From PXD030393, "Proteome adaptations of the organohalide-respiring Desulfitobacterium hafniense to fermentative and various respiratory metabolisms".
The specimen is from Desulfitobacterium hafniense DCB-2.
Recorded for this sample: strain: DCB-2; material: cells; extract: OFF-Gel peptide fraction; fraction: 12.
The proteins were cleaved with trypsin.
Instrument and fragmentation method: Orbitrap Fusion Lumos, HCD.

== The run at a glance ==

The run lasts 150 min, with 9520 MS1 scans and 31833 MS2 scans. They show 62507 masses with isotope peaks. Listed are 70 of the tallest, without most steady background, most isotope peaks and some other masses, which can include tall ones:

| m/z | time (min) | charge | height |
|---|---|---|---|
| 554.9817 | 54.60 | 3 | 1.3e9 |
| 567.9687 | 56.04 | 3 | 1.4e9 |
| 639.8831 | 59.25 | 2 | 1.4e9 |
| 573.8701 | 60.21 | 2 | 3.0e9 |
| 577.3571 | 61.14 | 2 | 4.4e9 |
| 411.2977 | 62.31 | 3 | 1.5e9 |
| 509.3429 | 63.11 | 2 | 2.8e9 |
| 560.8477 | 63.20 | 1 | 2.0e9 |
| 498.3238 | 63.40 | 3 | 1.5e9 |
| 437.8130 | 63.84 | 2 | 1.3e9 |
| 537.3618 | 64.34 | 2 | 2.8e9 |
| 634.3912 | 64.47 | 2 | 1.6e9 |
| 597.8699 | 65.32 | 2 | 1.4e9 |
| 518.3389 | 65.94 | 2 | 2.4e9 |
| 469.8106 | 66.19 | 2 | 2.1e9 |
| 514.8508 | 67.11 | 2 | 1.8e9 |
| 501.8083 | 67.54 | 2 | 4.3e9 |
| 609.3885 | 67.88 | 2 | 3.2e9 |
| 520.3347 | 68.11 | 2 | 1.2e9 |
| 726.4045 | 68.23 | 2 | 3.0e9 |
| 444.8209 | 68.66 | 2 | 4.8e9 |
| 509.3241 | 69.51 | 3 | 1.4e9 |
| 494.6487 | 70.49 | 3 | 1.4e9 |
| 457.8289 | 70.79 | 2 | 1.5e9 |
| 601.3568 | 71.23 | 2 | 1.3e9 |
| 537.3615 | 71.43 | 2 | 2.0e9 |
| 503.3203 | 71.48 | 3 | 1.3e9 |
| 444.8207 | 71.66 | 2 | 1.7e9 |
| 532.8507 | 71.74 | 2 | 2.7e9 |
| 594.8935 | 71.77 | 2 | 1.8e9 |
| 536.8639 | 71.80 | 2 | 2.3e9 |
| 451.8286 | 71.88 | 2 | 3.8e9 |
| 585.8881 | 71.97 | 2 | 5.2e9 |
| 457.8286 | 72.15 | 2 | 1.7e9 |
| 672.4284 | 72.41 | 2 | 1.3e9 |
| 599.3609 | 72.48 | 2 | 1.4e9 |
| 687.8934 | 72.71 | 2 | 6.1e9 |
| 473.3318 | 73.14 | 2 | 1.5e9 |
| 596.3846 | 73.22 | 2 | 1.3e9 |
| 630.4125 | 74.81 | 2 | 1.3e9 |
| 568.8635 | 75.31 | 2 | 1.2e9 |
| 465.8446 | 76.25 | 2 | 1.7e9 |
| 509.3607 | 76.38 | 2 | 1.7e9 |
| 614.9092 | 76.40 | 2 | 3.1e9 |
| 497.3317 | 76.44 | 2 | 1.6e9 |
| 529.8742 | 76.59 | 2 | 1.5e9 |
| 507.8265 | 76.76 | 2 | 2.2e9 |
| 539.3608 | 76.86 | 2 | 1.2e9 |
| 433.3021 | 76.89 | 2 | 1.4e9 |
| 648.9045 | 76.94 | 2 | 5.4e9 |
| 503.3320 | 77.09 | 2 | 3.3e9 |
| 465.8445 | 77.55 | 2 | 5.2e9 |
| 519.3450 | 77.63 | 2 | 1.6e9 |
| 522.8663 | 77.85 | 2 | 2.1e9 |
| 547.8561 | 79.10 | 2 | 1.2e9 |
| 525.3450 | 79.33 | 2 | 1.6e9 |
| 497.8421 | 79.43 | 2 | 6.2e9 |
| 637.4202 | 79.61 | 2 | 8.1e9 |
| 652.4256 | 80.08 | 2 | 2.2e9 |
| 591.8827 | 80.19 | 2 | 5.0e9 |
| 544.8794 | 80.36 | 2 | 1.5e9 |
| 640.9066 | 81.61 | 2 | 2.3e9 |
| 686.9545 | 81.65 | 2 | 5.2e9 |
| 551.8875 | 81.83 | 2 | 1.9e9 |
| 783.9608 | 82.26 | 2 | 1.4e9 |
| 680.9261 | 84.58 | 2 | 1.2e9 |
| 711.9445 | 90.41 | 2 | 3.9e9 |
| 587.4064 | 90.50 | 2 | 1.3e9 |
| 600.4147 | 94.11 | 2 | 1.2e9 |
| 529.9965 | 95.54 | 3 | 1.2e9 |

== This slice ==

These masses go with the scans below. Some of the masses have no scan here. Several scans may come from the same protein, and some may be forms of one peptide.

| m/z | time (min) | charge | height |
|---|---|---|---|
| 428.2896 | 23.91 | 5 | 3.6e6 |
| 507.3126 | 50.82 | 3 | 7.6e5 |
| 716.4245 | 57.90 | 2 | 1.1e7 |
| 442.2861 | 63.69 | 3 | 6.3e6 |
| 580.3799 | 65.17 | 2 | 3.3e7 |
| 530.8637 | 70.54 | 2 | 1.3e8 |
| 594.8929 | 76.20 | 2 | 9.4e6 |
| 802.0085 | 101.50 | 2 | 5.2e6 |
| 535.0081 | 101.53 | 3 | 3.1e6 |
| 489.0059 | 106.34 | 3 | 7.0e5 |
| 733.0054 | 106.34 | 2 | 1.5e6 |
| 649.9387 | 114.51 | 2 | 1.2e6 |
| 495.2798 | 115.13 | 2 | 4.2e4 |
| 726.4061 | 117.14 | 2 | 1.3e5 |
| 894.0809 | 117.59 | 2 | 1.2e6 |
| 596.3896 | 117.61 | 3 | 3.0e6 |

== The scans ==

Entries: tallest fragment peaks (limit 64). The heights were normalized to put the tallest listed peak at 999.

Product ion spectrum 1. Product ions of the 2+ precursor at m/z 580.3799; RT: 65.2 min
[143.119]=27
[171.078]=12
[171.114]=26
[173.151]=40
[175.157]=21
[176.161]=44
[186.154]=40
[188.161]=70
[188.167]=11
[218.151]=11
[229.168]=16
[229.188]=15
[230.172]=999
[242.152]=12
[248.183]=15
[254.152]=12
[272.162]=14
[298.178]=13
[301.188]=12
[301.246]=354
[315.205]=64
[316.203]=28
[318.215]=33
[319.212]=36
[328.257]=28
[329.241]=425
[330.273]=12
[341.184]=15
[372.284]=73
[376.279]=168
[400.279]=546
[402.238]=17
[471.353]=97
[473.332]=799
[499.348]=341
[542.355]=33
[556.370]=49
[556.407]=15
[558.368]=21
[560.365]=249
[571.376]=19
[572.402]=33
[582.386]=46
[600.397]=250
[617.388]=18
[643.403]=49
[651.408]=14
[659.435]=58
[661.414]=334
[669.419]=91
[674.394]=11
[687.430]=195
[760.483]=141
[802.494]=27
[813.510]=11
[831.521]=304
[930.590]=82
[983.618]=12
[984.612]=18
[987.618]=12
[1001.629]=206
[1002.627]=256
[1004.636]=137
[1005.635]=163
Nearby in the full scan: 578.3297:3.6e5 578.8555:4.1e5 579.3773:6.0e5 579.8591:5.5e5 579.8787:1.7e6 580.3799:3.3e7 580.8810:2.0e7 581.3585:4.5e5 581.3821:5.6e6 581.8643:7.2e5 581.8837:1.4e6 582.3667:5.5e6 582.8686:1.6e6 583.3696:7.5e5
Fragment assignments:
376.279,y1 +K(+229.16)
473.332,y2 +P
560.365,y3 +S
661.414,y4 +T
760.483,y5 +V
831.521,y6 +A
329.241,b1 +(+229.16)-V
400.279,b2 +A
499.348,b3 +V
600.397,b4 +T
687.430,b5 +S
542.355,y3-H2O
643.403,y4-H2O
813.510,y6-H2O
582.386,b4-H2O
669.419,b5-H2O
301.246,a1
372.284,a2
471.353,a3
572.402,a4
659.435,a5
571.376,p-H2O²⁺
143.119,int(AV-CO)
171.114,int(AV)
254.152,int(AVT-H2O)
272.162,int(AVT)
230.172,whole tag
Candidate peptides:
* (+229.16)-VAVTSPK(+229.16) (prob. 0.99)

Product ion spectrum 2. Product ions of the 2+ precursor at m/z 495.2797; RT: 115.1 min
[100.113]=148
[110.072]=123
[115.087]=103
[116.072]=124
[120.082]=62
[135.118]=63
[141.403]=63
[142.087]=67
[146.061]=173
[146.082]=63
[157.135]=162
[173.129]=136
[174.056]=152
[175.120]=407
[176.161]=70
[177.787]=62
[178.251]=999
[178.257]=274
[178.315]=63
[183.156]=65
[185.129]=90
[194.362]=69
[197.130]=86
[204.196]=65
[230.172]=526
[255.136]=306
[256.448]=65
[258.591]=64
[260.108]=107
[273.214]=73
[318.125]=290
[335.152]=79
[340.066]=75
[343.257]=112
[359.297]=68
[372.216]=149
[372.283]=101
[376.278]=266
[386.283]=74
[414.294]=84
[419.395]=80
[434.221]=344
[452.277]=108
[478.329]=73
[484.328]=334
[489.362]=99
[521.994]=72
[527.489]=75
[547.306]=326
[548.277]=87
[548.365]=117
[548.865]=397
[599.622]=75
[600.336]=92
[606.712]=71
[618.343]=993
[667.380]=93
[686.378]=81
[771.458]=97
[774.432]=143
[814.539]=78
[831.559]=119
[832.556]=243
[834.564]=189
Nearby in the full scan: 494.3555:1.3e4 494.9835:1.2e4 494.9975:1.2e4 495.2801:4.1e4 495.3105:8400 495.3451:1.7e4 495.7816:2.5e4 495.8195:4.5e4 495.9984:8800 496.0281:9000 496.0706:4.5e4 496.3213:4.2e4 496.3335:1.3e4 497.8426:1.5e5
Fragment assignments: no ion series assigned
Candidate peptides: unidentified

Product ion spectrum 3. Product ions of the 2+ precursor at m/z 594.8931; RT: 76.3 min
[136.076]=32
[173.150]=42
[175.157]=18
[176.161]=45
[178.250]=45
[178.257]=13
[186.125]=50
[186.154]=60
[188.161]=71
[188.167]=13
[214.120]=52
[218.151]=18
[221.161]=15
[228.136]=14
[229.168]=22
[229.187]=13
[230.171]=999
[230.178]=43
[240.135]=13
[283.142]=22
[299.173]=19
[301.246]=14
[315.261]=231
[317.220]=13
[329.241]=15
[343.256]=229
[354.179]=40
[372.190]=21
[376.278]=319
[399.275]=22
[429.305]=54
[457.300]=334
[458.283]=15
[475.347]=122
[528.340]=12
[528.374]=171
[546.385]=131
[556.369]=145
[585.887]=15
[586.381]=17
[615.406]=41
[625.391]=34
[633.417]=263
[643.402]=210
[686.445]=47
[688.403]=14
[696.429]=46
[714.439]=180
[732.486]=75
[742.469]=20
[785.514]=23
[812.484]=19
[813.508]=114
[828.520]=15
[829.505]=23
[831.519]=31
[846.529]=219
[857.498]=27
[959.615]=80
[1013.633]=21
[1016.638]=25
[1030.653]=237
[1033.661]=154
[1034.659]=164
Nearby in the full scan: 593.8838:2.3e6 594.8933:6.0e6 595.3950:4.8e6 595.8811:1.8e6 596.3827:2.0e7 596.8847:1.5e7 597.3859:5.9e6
Fragment assignments:
376.278,y1 +K(+229.16)
475.347,y2 +V
546.385,y3 +A
633.417,y4 +S
732.486,y5 +V
846.529,y6 +N
343.256,b1 +(+229.16)-I
457.300,b2 +N
556.369,b3 +V
643.402,b4 +S
714.439,b5 +A
813.508,b6 +V
615.406,y4-H2O
828.520,y6-H2O
829.505,y6-NH3
625.391,b4-H2O
696.429,b5-H2O
315.261,a1
429.305,a2
528.374,a3
686.445,a5
785.514,a6
585.887,p-H2O²⁺
586.381,p-NH3²⁺
186.125,int(NV-CO)
214.120,int(NV)
372.190,int(NVSA)
230.171,whole tag
Candidate peptides:
* (+229.16)-INVSAVK(+229.16) (prob. 0.99)

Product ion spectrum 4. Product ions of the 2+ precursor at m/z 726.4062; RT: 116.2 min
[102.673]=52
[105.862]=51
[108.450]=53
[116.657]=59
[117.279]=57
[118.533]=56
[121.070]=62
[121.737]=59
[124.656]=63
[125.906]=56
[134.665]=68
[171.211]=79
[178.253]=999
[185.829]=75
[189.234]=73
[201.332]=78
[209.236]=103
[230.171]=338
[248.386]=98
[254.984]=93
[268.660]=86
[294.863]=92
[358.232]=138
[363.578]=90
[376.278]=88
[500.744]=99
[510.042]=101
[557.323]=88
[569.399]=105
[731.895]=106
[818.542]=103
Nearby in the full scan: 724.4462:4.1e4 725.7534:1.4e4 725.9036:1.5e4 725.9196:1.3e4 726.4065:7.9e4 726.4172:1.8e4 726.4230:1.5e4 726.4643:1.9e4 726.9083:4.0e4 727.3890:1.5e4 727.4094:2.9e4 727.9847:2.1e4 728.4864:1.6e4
Fragment assignments: no ion series assigned
Candidate peptides: no confident match

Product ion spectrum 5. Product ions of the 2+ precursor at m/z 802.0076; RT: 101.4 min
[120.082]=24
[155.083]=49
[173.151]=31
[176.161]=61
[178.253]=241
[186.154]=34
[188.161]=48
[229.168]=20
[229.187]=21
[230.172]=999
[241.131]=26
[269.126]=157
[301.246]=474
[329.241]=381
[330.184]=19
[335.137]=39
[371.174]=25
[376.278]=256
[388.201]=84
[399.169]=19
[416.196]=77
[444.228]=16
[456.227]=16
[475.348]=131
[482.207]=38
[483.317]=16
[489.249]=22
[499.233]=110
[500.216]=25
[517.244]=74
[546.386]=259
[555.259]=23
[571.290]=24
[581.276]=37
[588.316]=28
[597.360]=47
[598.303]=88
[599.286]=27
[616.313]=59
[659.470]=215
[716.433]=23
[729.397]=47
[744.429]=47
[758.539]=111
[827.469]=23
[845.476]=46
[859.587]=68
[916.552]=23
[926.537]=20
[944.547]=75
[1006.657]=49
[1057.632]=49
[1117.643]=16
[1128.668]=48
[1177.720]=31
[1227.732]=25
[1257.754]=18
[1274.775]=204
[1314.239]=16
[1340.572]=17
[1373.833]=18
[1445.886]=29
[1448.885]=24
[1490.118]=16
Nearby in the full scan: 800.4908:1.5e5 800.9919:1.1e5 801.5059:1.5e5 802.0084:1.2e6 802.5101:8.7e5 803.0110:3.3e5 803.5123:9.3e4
Fragment assignments:
376.278,y1 +K(+229.16)
475.348,y2 +V
546.386,y3 +A
659.470,y4 +I
758.539,y5 +V
859.587,y6 +T
1006.657,y7 +F
1177.720,y9 +GN
1274.775,y10 +P
329.241,b1 +(+229.16)-V
483.317,b3 +PG
597.360,b4 +N
744.429,b5 +F
845.476,b6 +T
944.547,b7 +V
1057.632,b8 +I
1128.668,b9 +A
1227.732,b10 +V
1257.754,y10-NH3
827.469,b6-H2O
926.537,b7-H2O
301.246,a1
716.433,a5
916.552,a7
155.083,int(PG)
269.126,int(PGN)
416.196,int(PGNF)
517.244,int(PGNFT)
616.313,int(PGNFTV)
120.082,imm(F)
230.172,whole tag
Candidate peptides:
* (+229.16)-VPGNFTVIAVK(+229.16) (prob. 0.99)

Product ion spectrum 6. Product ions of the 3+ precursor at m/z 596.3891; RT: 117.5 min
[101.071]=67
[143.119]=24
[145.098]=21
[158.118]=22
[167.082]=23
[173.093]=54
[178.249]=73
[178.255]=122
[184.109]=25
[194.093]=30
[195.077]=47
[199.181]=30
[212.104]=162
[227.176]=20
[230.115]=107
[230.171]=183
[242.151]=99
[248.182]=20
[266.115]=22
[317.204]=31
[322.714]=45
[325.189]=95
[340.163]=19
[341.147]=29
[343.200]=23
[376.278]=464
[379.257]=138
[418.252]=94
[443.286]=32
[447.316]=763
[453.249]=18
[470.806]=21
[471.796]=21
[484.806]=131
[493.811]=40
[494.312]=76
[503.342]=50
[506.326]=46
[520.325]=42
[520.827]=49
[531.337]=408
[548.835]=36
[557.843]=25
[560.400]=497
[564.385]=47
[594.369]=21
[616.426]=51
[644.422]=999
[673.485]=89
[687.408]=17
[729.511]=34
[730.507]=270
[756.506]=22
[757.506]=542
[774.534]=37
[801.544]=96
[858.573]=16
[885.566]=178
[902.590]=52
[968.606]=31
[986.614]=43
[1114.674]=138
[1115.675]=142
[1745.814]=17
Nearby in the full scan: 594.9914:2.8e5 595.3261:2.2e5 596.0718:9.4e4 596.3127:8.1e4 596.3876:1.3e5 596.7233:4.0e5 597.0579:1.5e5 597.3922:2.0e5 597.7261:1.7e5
Fragment assignments:
376.278,y1 +K(+229.16)
447.316,y2 +A
560.400,y3 +L
673.485,y4 +L
730.507,y5 +G
801.544,y6 +A
902.590,y7 +T
317.204,b1 +(+229.16)-S
418.252,b2 +T
531.337,b3 +L
644.422,b4 +L
757.506,b5 +L
885.566,b6 +Q
986.614,b7 +T
1114.674,b9 +AG
443.286,y7-NH3²⁺
968.606,b7-H2O
503.342,a3
616.426,a4
729.511,a5
145.098,int(TA-CO)
173.093,int(TA)
199.181,int(LL-CO)
212.104,int(QT-H2O)
227.176,int(LL)
230.115,int(QT)
242.151,int(LQ)
325.189,int(LQT-H2O)
343.200,int(LQT)
101.071,imm(Q)
230.171,whole tag
1115.675,b9+i
Candidate peptides:
* (+229.16)-STLLLQTAGLLAK(+229.16) (prob. 0.99)

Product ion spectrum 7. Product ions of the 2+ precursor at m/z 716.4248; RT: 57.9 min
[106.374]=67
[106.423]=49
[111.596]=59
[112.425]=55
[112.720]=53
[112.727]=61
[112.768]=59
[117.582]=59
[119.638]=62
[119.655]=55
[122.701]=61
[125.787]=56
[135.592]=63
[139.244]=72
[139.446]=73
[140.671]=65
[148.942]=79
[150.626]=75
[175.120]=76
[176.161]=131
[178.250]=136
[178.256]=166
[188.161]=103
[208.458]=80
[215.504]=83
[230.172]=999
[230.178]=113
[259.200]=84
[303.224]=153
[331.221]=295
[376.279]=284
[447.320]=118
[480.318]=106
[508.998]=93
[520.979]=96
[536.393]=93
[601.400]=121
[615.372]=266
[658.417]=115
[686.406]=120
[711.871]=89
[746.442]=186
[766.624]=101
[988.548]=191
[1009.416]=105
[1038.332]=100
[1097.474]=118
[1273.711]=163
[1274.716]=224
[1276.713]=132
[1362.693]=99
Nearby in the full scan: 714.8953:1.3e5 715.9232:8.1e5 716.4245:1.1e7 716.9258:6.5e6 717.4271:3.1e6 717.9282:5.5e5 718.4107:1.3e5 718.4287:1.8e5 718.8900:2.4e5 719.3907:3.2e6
Fragment assignments:
376.279,y1 +K(+229.16)
447.320,y2 +A
746.442,y6
988.548,y9 +GNA
331.221,b1 +(+229.16)-T
615.372,b4 +IGN
686.406,b5 +A
303.224,a1
658.417,a5
230.172,whole tag
Candidate peptides:
* (+229.16)-TIGNAAGNGAK(+229.16) (prob. 0.99)

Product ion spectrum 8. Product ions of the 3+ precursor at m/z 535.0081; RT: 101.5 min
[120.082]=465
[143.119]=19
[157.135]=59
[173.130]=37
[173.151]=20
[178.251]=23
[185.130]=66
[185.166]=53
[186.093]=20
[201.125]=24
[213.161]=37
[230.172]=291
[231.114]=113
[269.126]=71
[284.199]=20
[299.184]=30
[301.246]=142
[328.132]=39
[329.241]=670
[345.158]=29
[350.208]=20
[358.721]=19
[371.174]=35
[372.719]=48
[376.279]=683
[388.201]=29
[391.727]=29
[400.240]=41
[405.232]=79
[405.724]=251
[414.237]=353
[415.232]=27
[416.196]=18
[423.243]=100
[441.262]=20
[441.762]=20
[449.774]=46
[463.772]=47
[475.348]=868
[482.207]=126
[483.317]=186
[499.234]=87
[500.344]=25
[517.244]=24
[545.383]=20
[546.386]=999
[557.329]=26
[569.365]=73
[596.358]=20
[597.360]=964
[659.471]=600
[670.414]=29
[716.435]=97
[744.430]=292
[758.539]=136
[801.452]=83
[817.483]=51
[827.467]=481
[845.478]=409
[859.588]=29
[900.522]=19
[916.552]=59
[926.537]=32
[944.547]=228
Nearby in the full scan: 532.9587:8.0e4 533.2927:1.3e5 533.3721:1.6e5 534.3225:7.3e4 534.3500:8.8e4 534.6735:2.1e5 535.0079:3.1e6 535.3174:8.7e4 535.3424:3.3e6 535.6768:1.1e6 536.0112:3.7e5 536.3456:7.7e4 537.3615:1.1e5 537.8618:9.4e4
The same neutral mass as scan 5, at another charge and at about the same time. The peaks in common include scan 5's b6, b7, y1, y2, y3, y4, y5 and y6.
Fragment assignments:
376.279,y1 +K(+229.16)
475.348,y2 +V
546.386,y3 +A
659.471,y4 +I
758.539,y5 +V
859.588,y6 +T
329.241,b1 +(+229.16)-V
483.317,b3 +PG
597.360,b4 +N
744.430,b5 +F
845.478,b6 +T
944.547,b7 +V
827.467,b6-H2O
926.537,b7-H2O
301.246,a1
569.365,a4
716.435,a5
817.483,a6
916.552,a7
157.135,int(IA-CO)
173.130,int(TV-CO)
185.130,int(IA)
185.166,int(VI-CO)
201.125,int(TV)
213.161,int(VI)
269.126,int(PGN)
284.199,int(VIA)
416.196,int(PGNF)
517.244,int(PGNFT)
120.082,imm(F)
230.172,whole tag
Candidate peptides:
* (+229.16)-VPGNFTVIAVK(+229.16) (prob. 0.99)

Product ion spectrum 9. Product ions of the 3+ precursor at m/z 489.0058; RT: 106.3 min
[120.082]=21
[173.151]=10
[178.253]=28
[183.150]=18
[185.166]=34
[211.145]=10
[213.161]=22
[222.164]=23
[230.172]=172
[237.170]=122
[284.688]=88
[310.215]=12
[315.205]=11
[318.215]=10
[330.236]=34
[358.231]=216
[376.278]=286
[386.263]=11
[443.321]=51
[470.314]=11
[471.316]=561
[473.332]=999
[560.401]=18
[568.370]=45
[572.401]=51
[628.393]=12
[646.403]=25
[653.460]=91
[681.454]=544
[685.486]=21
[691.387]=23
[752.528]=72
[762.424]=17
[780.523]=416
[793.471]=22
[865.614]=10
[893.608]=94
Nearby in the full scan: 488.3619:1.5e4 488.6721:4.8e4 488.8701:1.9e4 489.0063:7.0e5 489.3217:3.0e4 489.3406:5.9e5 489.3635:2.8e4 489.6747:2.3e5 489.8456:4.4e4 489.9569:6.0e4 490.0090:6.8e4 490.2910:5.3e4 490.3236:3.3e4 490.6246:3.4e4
Fragment assignments:
376.278,y1 +K(+229.16)
473.332,y2 +P
237.170,y2²⁺
572.401,y3 +V
685.486,y4 +L
358.231,b1 +(+229.16)-Q
471.316,b2 +I
568.370,b3 +P
681.454,b4 +I
780.523,b5 +V
893.608,b6 +L
330.236,a1
443.321,a2
653.460,a4
752.528,a5
865.614,a6
183.150,int(IP-CO)
185.166,int(IV-CO)
211.145,int(IP)
213.161,int(IV)
310.215,int(PIV)
230.172,whole tag
Candidate peptides:
* (+229.16)-QIPIVLVPK(+229.16) (prob. 0.99)

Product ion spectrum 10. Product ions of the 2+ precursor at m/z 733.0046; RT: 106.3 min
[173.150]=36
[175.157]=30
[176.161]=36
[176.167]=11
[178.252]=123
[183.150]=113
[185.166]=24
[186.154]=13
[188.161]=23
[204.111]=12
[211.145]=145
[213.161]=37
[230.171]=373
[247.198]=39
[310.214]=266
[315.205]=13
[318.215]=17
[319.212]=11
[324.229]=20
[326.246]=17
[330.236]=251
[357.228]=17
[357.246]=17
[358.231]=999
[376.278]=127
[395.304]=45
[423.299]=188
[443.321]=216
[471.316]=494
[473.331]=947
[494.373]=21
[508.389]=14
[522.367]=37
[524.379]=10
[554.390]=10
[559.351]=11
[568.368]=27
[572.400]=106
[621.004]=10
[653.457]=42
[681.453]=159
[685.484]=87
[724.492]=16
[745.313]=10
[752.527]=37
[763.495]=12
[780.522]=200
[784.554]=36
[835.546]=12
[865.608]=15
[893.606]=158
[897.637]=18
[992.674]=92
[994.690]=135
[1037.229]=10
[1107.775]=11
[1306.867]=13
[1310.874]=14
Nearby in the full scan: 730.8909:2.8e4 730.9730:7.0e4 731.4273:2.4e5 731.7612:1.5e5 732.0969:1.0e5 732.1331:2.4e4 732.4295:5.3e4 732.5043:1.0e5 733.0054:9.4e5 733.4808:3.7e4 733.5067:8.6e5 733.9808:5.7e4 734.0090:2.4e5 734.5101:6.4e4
Same neutral mass as scan 9, at another charge and at about the same time. The peaks in common include scan 9's b3, b4, b5, b6, y1, y2, y3 and y4.
Fragment assignments:
376.278,y1 +K(+229.16)
473.331,y2 +P
572.400,y3 +V
685.484,y4 +L
784.554,y5 +V
897.637,y6 +I
994.690,y7 +P
1107.775,y8 +I
554.390,y8²⁺
358.231,b1 +(+229.16)-Q
471.316,b2 +I
568.368,b3 +P
681.453,b4 +I
780.522,b5 +V
893.606,b6 +L
992.674,b7 +V
763.495,b5-NH3
330.236,a1
443.321,a2
653.457,a4
752.527,a5
865.608,a6
724.492,p-NH3²⁺
183.150,int(IP-CO)
185.166,int(IV-CO)
211.145,int(IP)
213.161,int(IV)
310.214,int(PIV)
324.229,int(IPI)
326.246,int(IVL)
423.299,int(IPIV)
522.367,int(PIVLV)
230.171,whole tag
Candidate peptides:
* (+229.16)-QIPIVLVPK(+229.16) (prob. 0.99)

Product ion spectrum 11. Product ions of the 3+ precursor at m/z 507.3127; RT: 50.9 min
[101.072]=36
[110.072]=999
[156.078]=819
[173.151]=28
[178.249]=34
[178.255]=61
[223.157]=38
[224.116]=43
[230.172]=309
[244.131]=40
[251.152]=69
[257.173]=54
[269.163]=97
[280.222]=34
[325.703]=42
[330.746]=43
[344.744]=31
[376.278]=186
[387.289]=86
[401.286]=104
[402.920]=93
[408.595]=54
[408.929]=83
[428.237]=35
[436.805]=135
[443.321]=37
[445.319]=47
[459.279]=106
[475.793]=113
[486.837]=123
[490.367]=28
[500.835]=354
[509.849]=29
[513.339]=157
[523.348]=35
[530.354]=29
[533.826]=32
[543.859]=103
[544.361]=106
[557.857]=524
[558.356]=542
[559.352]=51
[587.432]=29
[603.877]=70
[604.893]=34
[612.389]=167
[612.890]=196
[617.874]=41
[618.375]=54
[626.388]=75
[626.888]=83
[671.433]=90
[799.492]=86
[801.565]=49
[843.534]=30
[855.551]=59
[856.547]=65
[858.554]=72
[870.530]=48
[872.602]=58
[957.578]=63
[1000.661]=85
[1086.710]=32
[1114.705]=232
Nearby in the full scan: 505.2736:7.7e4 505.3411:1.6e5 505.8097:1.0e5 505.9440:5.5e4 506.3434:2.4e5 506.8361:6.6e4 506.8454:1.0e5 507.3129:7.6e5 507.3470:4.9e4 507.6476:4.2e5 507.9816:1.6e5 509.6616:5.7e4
Fragment assignments:
376.278,y1 +K(+229.16)
513.339,y2 +H
257.173,y2²⁺
325.703,y3²⁺ +H
459.279,b3 +(+229.16)-SAA
671.433,b5 +VI
799.492,b6 +Q
870.530,b7 +A
101.072,imm(Q)
110.072,imm(H)
230.172,whole tag
Candidate peptides:
* (+229.16)-SAAVIQAHHK(+229.16) (prob. 0.85)
* anything else (prob. 0.15)

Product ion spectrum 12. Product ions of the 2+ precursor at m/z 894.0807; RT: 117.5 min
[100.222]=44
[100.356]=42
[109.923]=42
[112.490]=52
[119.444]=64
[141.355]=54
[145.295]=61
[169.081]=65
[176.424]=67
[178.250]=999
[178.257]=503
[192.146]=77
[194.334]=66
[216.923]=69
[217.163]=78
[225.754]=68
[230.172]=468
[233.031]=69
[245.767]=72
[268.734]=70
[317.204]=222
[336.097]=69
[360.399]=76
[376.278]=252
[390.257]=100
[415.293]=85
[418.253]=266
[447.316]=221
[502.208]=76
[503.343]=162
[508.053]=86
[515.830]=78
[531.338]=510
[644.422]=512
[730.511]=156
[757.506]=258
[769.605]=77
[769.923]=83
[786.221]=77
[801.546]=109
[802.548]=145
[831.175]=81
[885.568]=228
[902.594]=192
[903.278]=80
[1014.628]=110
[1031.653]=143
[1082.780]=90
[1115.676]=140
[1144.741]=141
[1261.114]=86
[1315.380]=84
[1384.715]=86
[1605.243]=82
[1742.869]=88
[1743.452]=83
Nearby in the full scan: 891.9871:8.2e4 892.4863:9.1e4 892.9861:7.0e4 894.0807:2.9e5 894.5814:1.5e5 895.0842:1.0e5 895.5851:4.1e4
Same neutral mass as scan 6, at another charge and at about the same time. The peaks in common include that scan's b4, b5, b6, y1, y2, y5, y6 and y7.
Fragment assignments:
376.278,y1 +K(+229.16)
447.316,y2 +A
730.511,y5 +GLL
801.546,y6 +A
902.594,y7 +T
515.830,y8²⁺ +Q
317.204,b1 +(+229.16)-S
418.253,b2 +T
531.338,b3 +L
644.422,b4 +L
757.506,b5 +L
885.568,b6 +Q
390.257,a2
503.343,a3
230.172,whole tag
Candidate peptides:
* (+229.16)-STLLLQTAGLLAK(+229.16) (prob. 0.99)

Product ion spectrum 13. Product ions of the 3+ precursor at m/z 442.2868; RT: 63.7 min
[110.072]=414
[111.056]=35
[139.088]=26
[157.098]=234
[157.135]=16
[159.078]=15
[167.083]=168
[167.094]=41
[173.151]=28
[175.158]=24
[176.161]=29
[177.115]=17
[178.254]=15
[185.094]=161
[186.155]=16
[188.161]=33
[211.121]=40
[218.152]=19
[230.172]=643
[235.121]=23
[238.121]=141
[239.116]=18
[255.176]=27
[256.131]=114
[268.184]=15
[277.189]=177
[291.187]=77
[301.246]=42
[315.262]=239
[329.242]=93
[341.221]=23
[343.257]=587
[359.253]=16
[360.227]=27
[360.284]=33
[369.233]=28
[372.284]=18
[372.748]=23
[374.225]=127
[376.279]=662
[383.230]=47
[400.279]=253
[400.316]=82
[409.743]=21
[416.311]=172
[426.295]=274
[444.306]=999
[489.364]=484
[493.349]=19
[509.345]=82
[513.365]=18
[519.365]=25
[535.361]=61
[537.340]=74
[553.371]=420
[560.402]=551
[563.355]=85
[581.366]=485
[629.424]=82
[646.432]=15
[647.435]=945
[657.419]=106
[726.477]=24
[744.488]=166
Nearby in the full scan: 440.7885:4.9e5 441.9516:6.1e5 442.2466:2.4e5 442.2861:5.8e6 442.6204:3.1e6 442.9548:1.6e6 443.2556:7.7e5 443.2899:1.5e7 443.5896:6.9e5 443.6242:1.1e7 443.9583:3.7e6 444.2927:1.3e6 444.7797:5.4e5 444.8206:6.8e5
Fragment assignments:
376.279,y1 +K(+229.16)
489.364,y2 +L
560.402,y3 +A
647.435,y4 +S
744.488,y5 +P
372.748,y5²⁺
343.257,b1 +(+229.16)-L
444.306,b2 +T
581.366,b3 +H
291.187,b3²⁺
383.230,b5²⁺ +PS
359.253,y1-NH3
629.424,y4-H2O
726.477,y5-H2O
426.295,b2-H2O
563.355,b3-H2O
374.225,b5-H2O²⁺
409.743,b6-H2O²⁺
315.262,a1
416.311,a2
553.371,a3
157.098,int(PS-CO)
159.078,int(SA)
167.083,int(PS-H2O)
185.094,int(PS)
211.121,int(TH-CO)
235.121,int(HP)
238.121,int(PSA-H2O)
239.116,int(TH)
256.131,int(PSA)
110.072,imm(H)
230.172,whole tag
Candidate peptides:
* (+229.16)-LTHPSALK(+229.16) (prob. 0.99)

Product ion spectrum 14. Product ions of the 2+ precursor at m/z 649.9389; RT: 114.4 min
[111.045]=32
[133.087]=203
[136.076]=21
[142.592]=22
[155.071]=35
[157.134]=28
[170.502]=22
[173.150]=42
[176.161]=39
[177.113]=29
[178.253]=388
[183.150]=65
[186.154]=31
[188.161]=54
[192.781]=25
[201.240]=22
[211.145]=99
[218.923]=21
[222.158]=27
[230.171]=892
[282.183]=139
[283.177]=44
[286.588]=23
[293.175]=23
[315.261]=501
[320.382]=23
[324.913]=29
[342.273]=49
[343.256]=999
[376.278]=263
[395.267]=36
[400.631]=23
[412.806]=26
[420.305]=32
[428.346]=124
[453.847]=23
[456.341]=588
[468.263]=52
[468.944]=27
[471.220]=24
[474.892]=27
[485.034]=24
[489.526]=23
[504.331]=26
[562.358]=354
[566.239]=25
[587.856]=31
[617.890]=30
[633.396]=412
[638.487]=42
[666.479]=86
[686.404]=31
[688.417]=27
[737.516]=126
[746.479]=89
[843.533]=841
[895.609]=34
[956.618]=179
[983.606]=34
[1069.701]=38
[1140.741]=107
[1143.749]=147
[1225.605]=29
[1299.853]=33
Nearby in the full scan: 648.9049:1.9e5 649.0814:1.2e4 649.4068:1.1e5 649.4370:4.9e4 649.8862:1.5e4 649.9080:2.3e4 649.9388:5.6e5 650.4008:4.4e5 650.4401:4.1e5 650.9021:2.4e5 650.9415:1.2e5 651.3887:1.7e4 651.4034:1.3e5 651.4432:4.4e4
Fragment assignments:
376.278,y1 +K(+229.16)
562.358,y2 +W
633.396,y3 +A
746.479,y4 +I
843.533,y5 +P
956.618,y6 +L
343.256,b1 +(+229.16)-L
456.341,b2 +L
666.479,b4 +PI
737.516,b5 +A
315.261,a1
428.346,a2
638.487,a4
183.150,int(LP-CO)
211.145,int(LP)
282.183,int(PIA)
395.267,int(LPIA)
468.263,int(PIAW)
230.171,whole tag
Candidate peptides:
* (+229.16)-LLPIAWK(+229.16) (prob. 0.99)

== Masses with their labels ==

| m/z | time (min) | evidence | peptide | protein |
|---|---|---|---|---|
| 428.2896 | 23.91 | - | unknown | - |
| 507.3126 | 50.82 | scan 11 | (+229.16)-SAAVIQAHHK(+229.16) | CRISPR-associated HD domain protein (B8FSK9) |
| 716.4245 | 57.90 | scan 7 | (+229.16)-TIGNAAGNGAK(+229.16) | Ferredoxin (B8FSA7) |
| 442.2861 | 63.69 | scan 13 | (+229.16)-LTHPSALK(+229.16) | Ferredoxin (B8FSA7) |
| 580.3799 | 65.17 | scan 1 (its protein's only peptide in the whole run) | (+229.16)-VAVTSPK(+229.16) | proC (rests on one peptide) |
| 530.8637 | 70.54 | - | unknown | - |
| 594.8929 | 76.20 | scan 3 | (+229.16)-INVSAVK(+229.16) | radA |
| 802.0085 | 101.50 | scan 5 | (+229.16)-VPGNFTVIAVK(+229.16) | radA |
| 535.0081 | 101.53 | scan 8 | (+229.16)-VPGNFTVIAVK(+229.16) | radA |
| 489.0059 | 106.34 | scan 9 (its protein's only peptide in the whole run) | (+229.16)-QIPIVLVPK(+229.16) | Putative cell wall binding repeat 2-containing protein (B8FTS6) (rests on one peptide) |
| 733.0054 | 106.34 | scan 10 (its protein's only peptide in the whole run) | (+229.16)-QIPIVLVPK(+229.16) | Putative cell wall binding repeat 2-containing protein (B8FTS6) (rests on one peptide) |
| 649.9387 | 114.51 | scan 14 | (+229.16)-LLPIAWK(+229.16) | CRISPR-associated HD domain protein (B8FSK9) |
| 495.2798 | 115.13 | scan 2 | unknown | - |
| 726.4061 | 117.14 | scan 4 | unknown | - |
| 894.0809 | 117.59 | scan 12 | (+229.16)-STLLLQTAGLLAK(+229.16) | radA |
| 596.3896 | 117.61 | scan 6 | (+229.16)-STLLLQTAGLLAK(+229.16) | radA |

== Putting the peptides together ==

- Scans 3, 5, 6, 8 and 12: 3 peptides of DNA repair protein RadA (radA, B8G1T4). These scans cover residues 98-110 and 420-437 of its 449 residues.
- Scans 7 and 13: 2 peptides of Ferredoxin (Dhaf_3879, B8FSA7). These scans cover residues 459-466 and 563-573 of its 616 residues.
- Scans 11 and 14: 2 peptides of CRISPR-associated HD domain protein (Dhaf_2186, B8FSK9). These scans cover residues 101-110 and 377-383 of its 729 residues.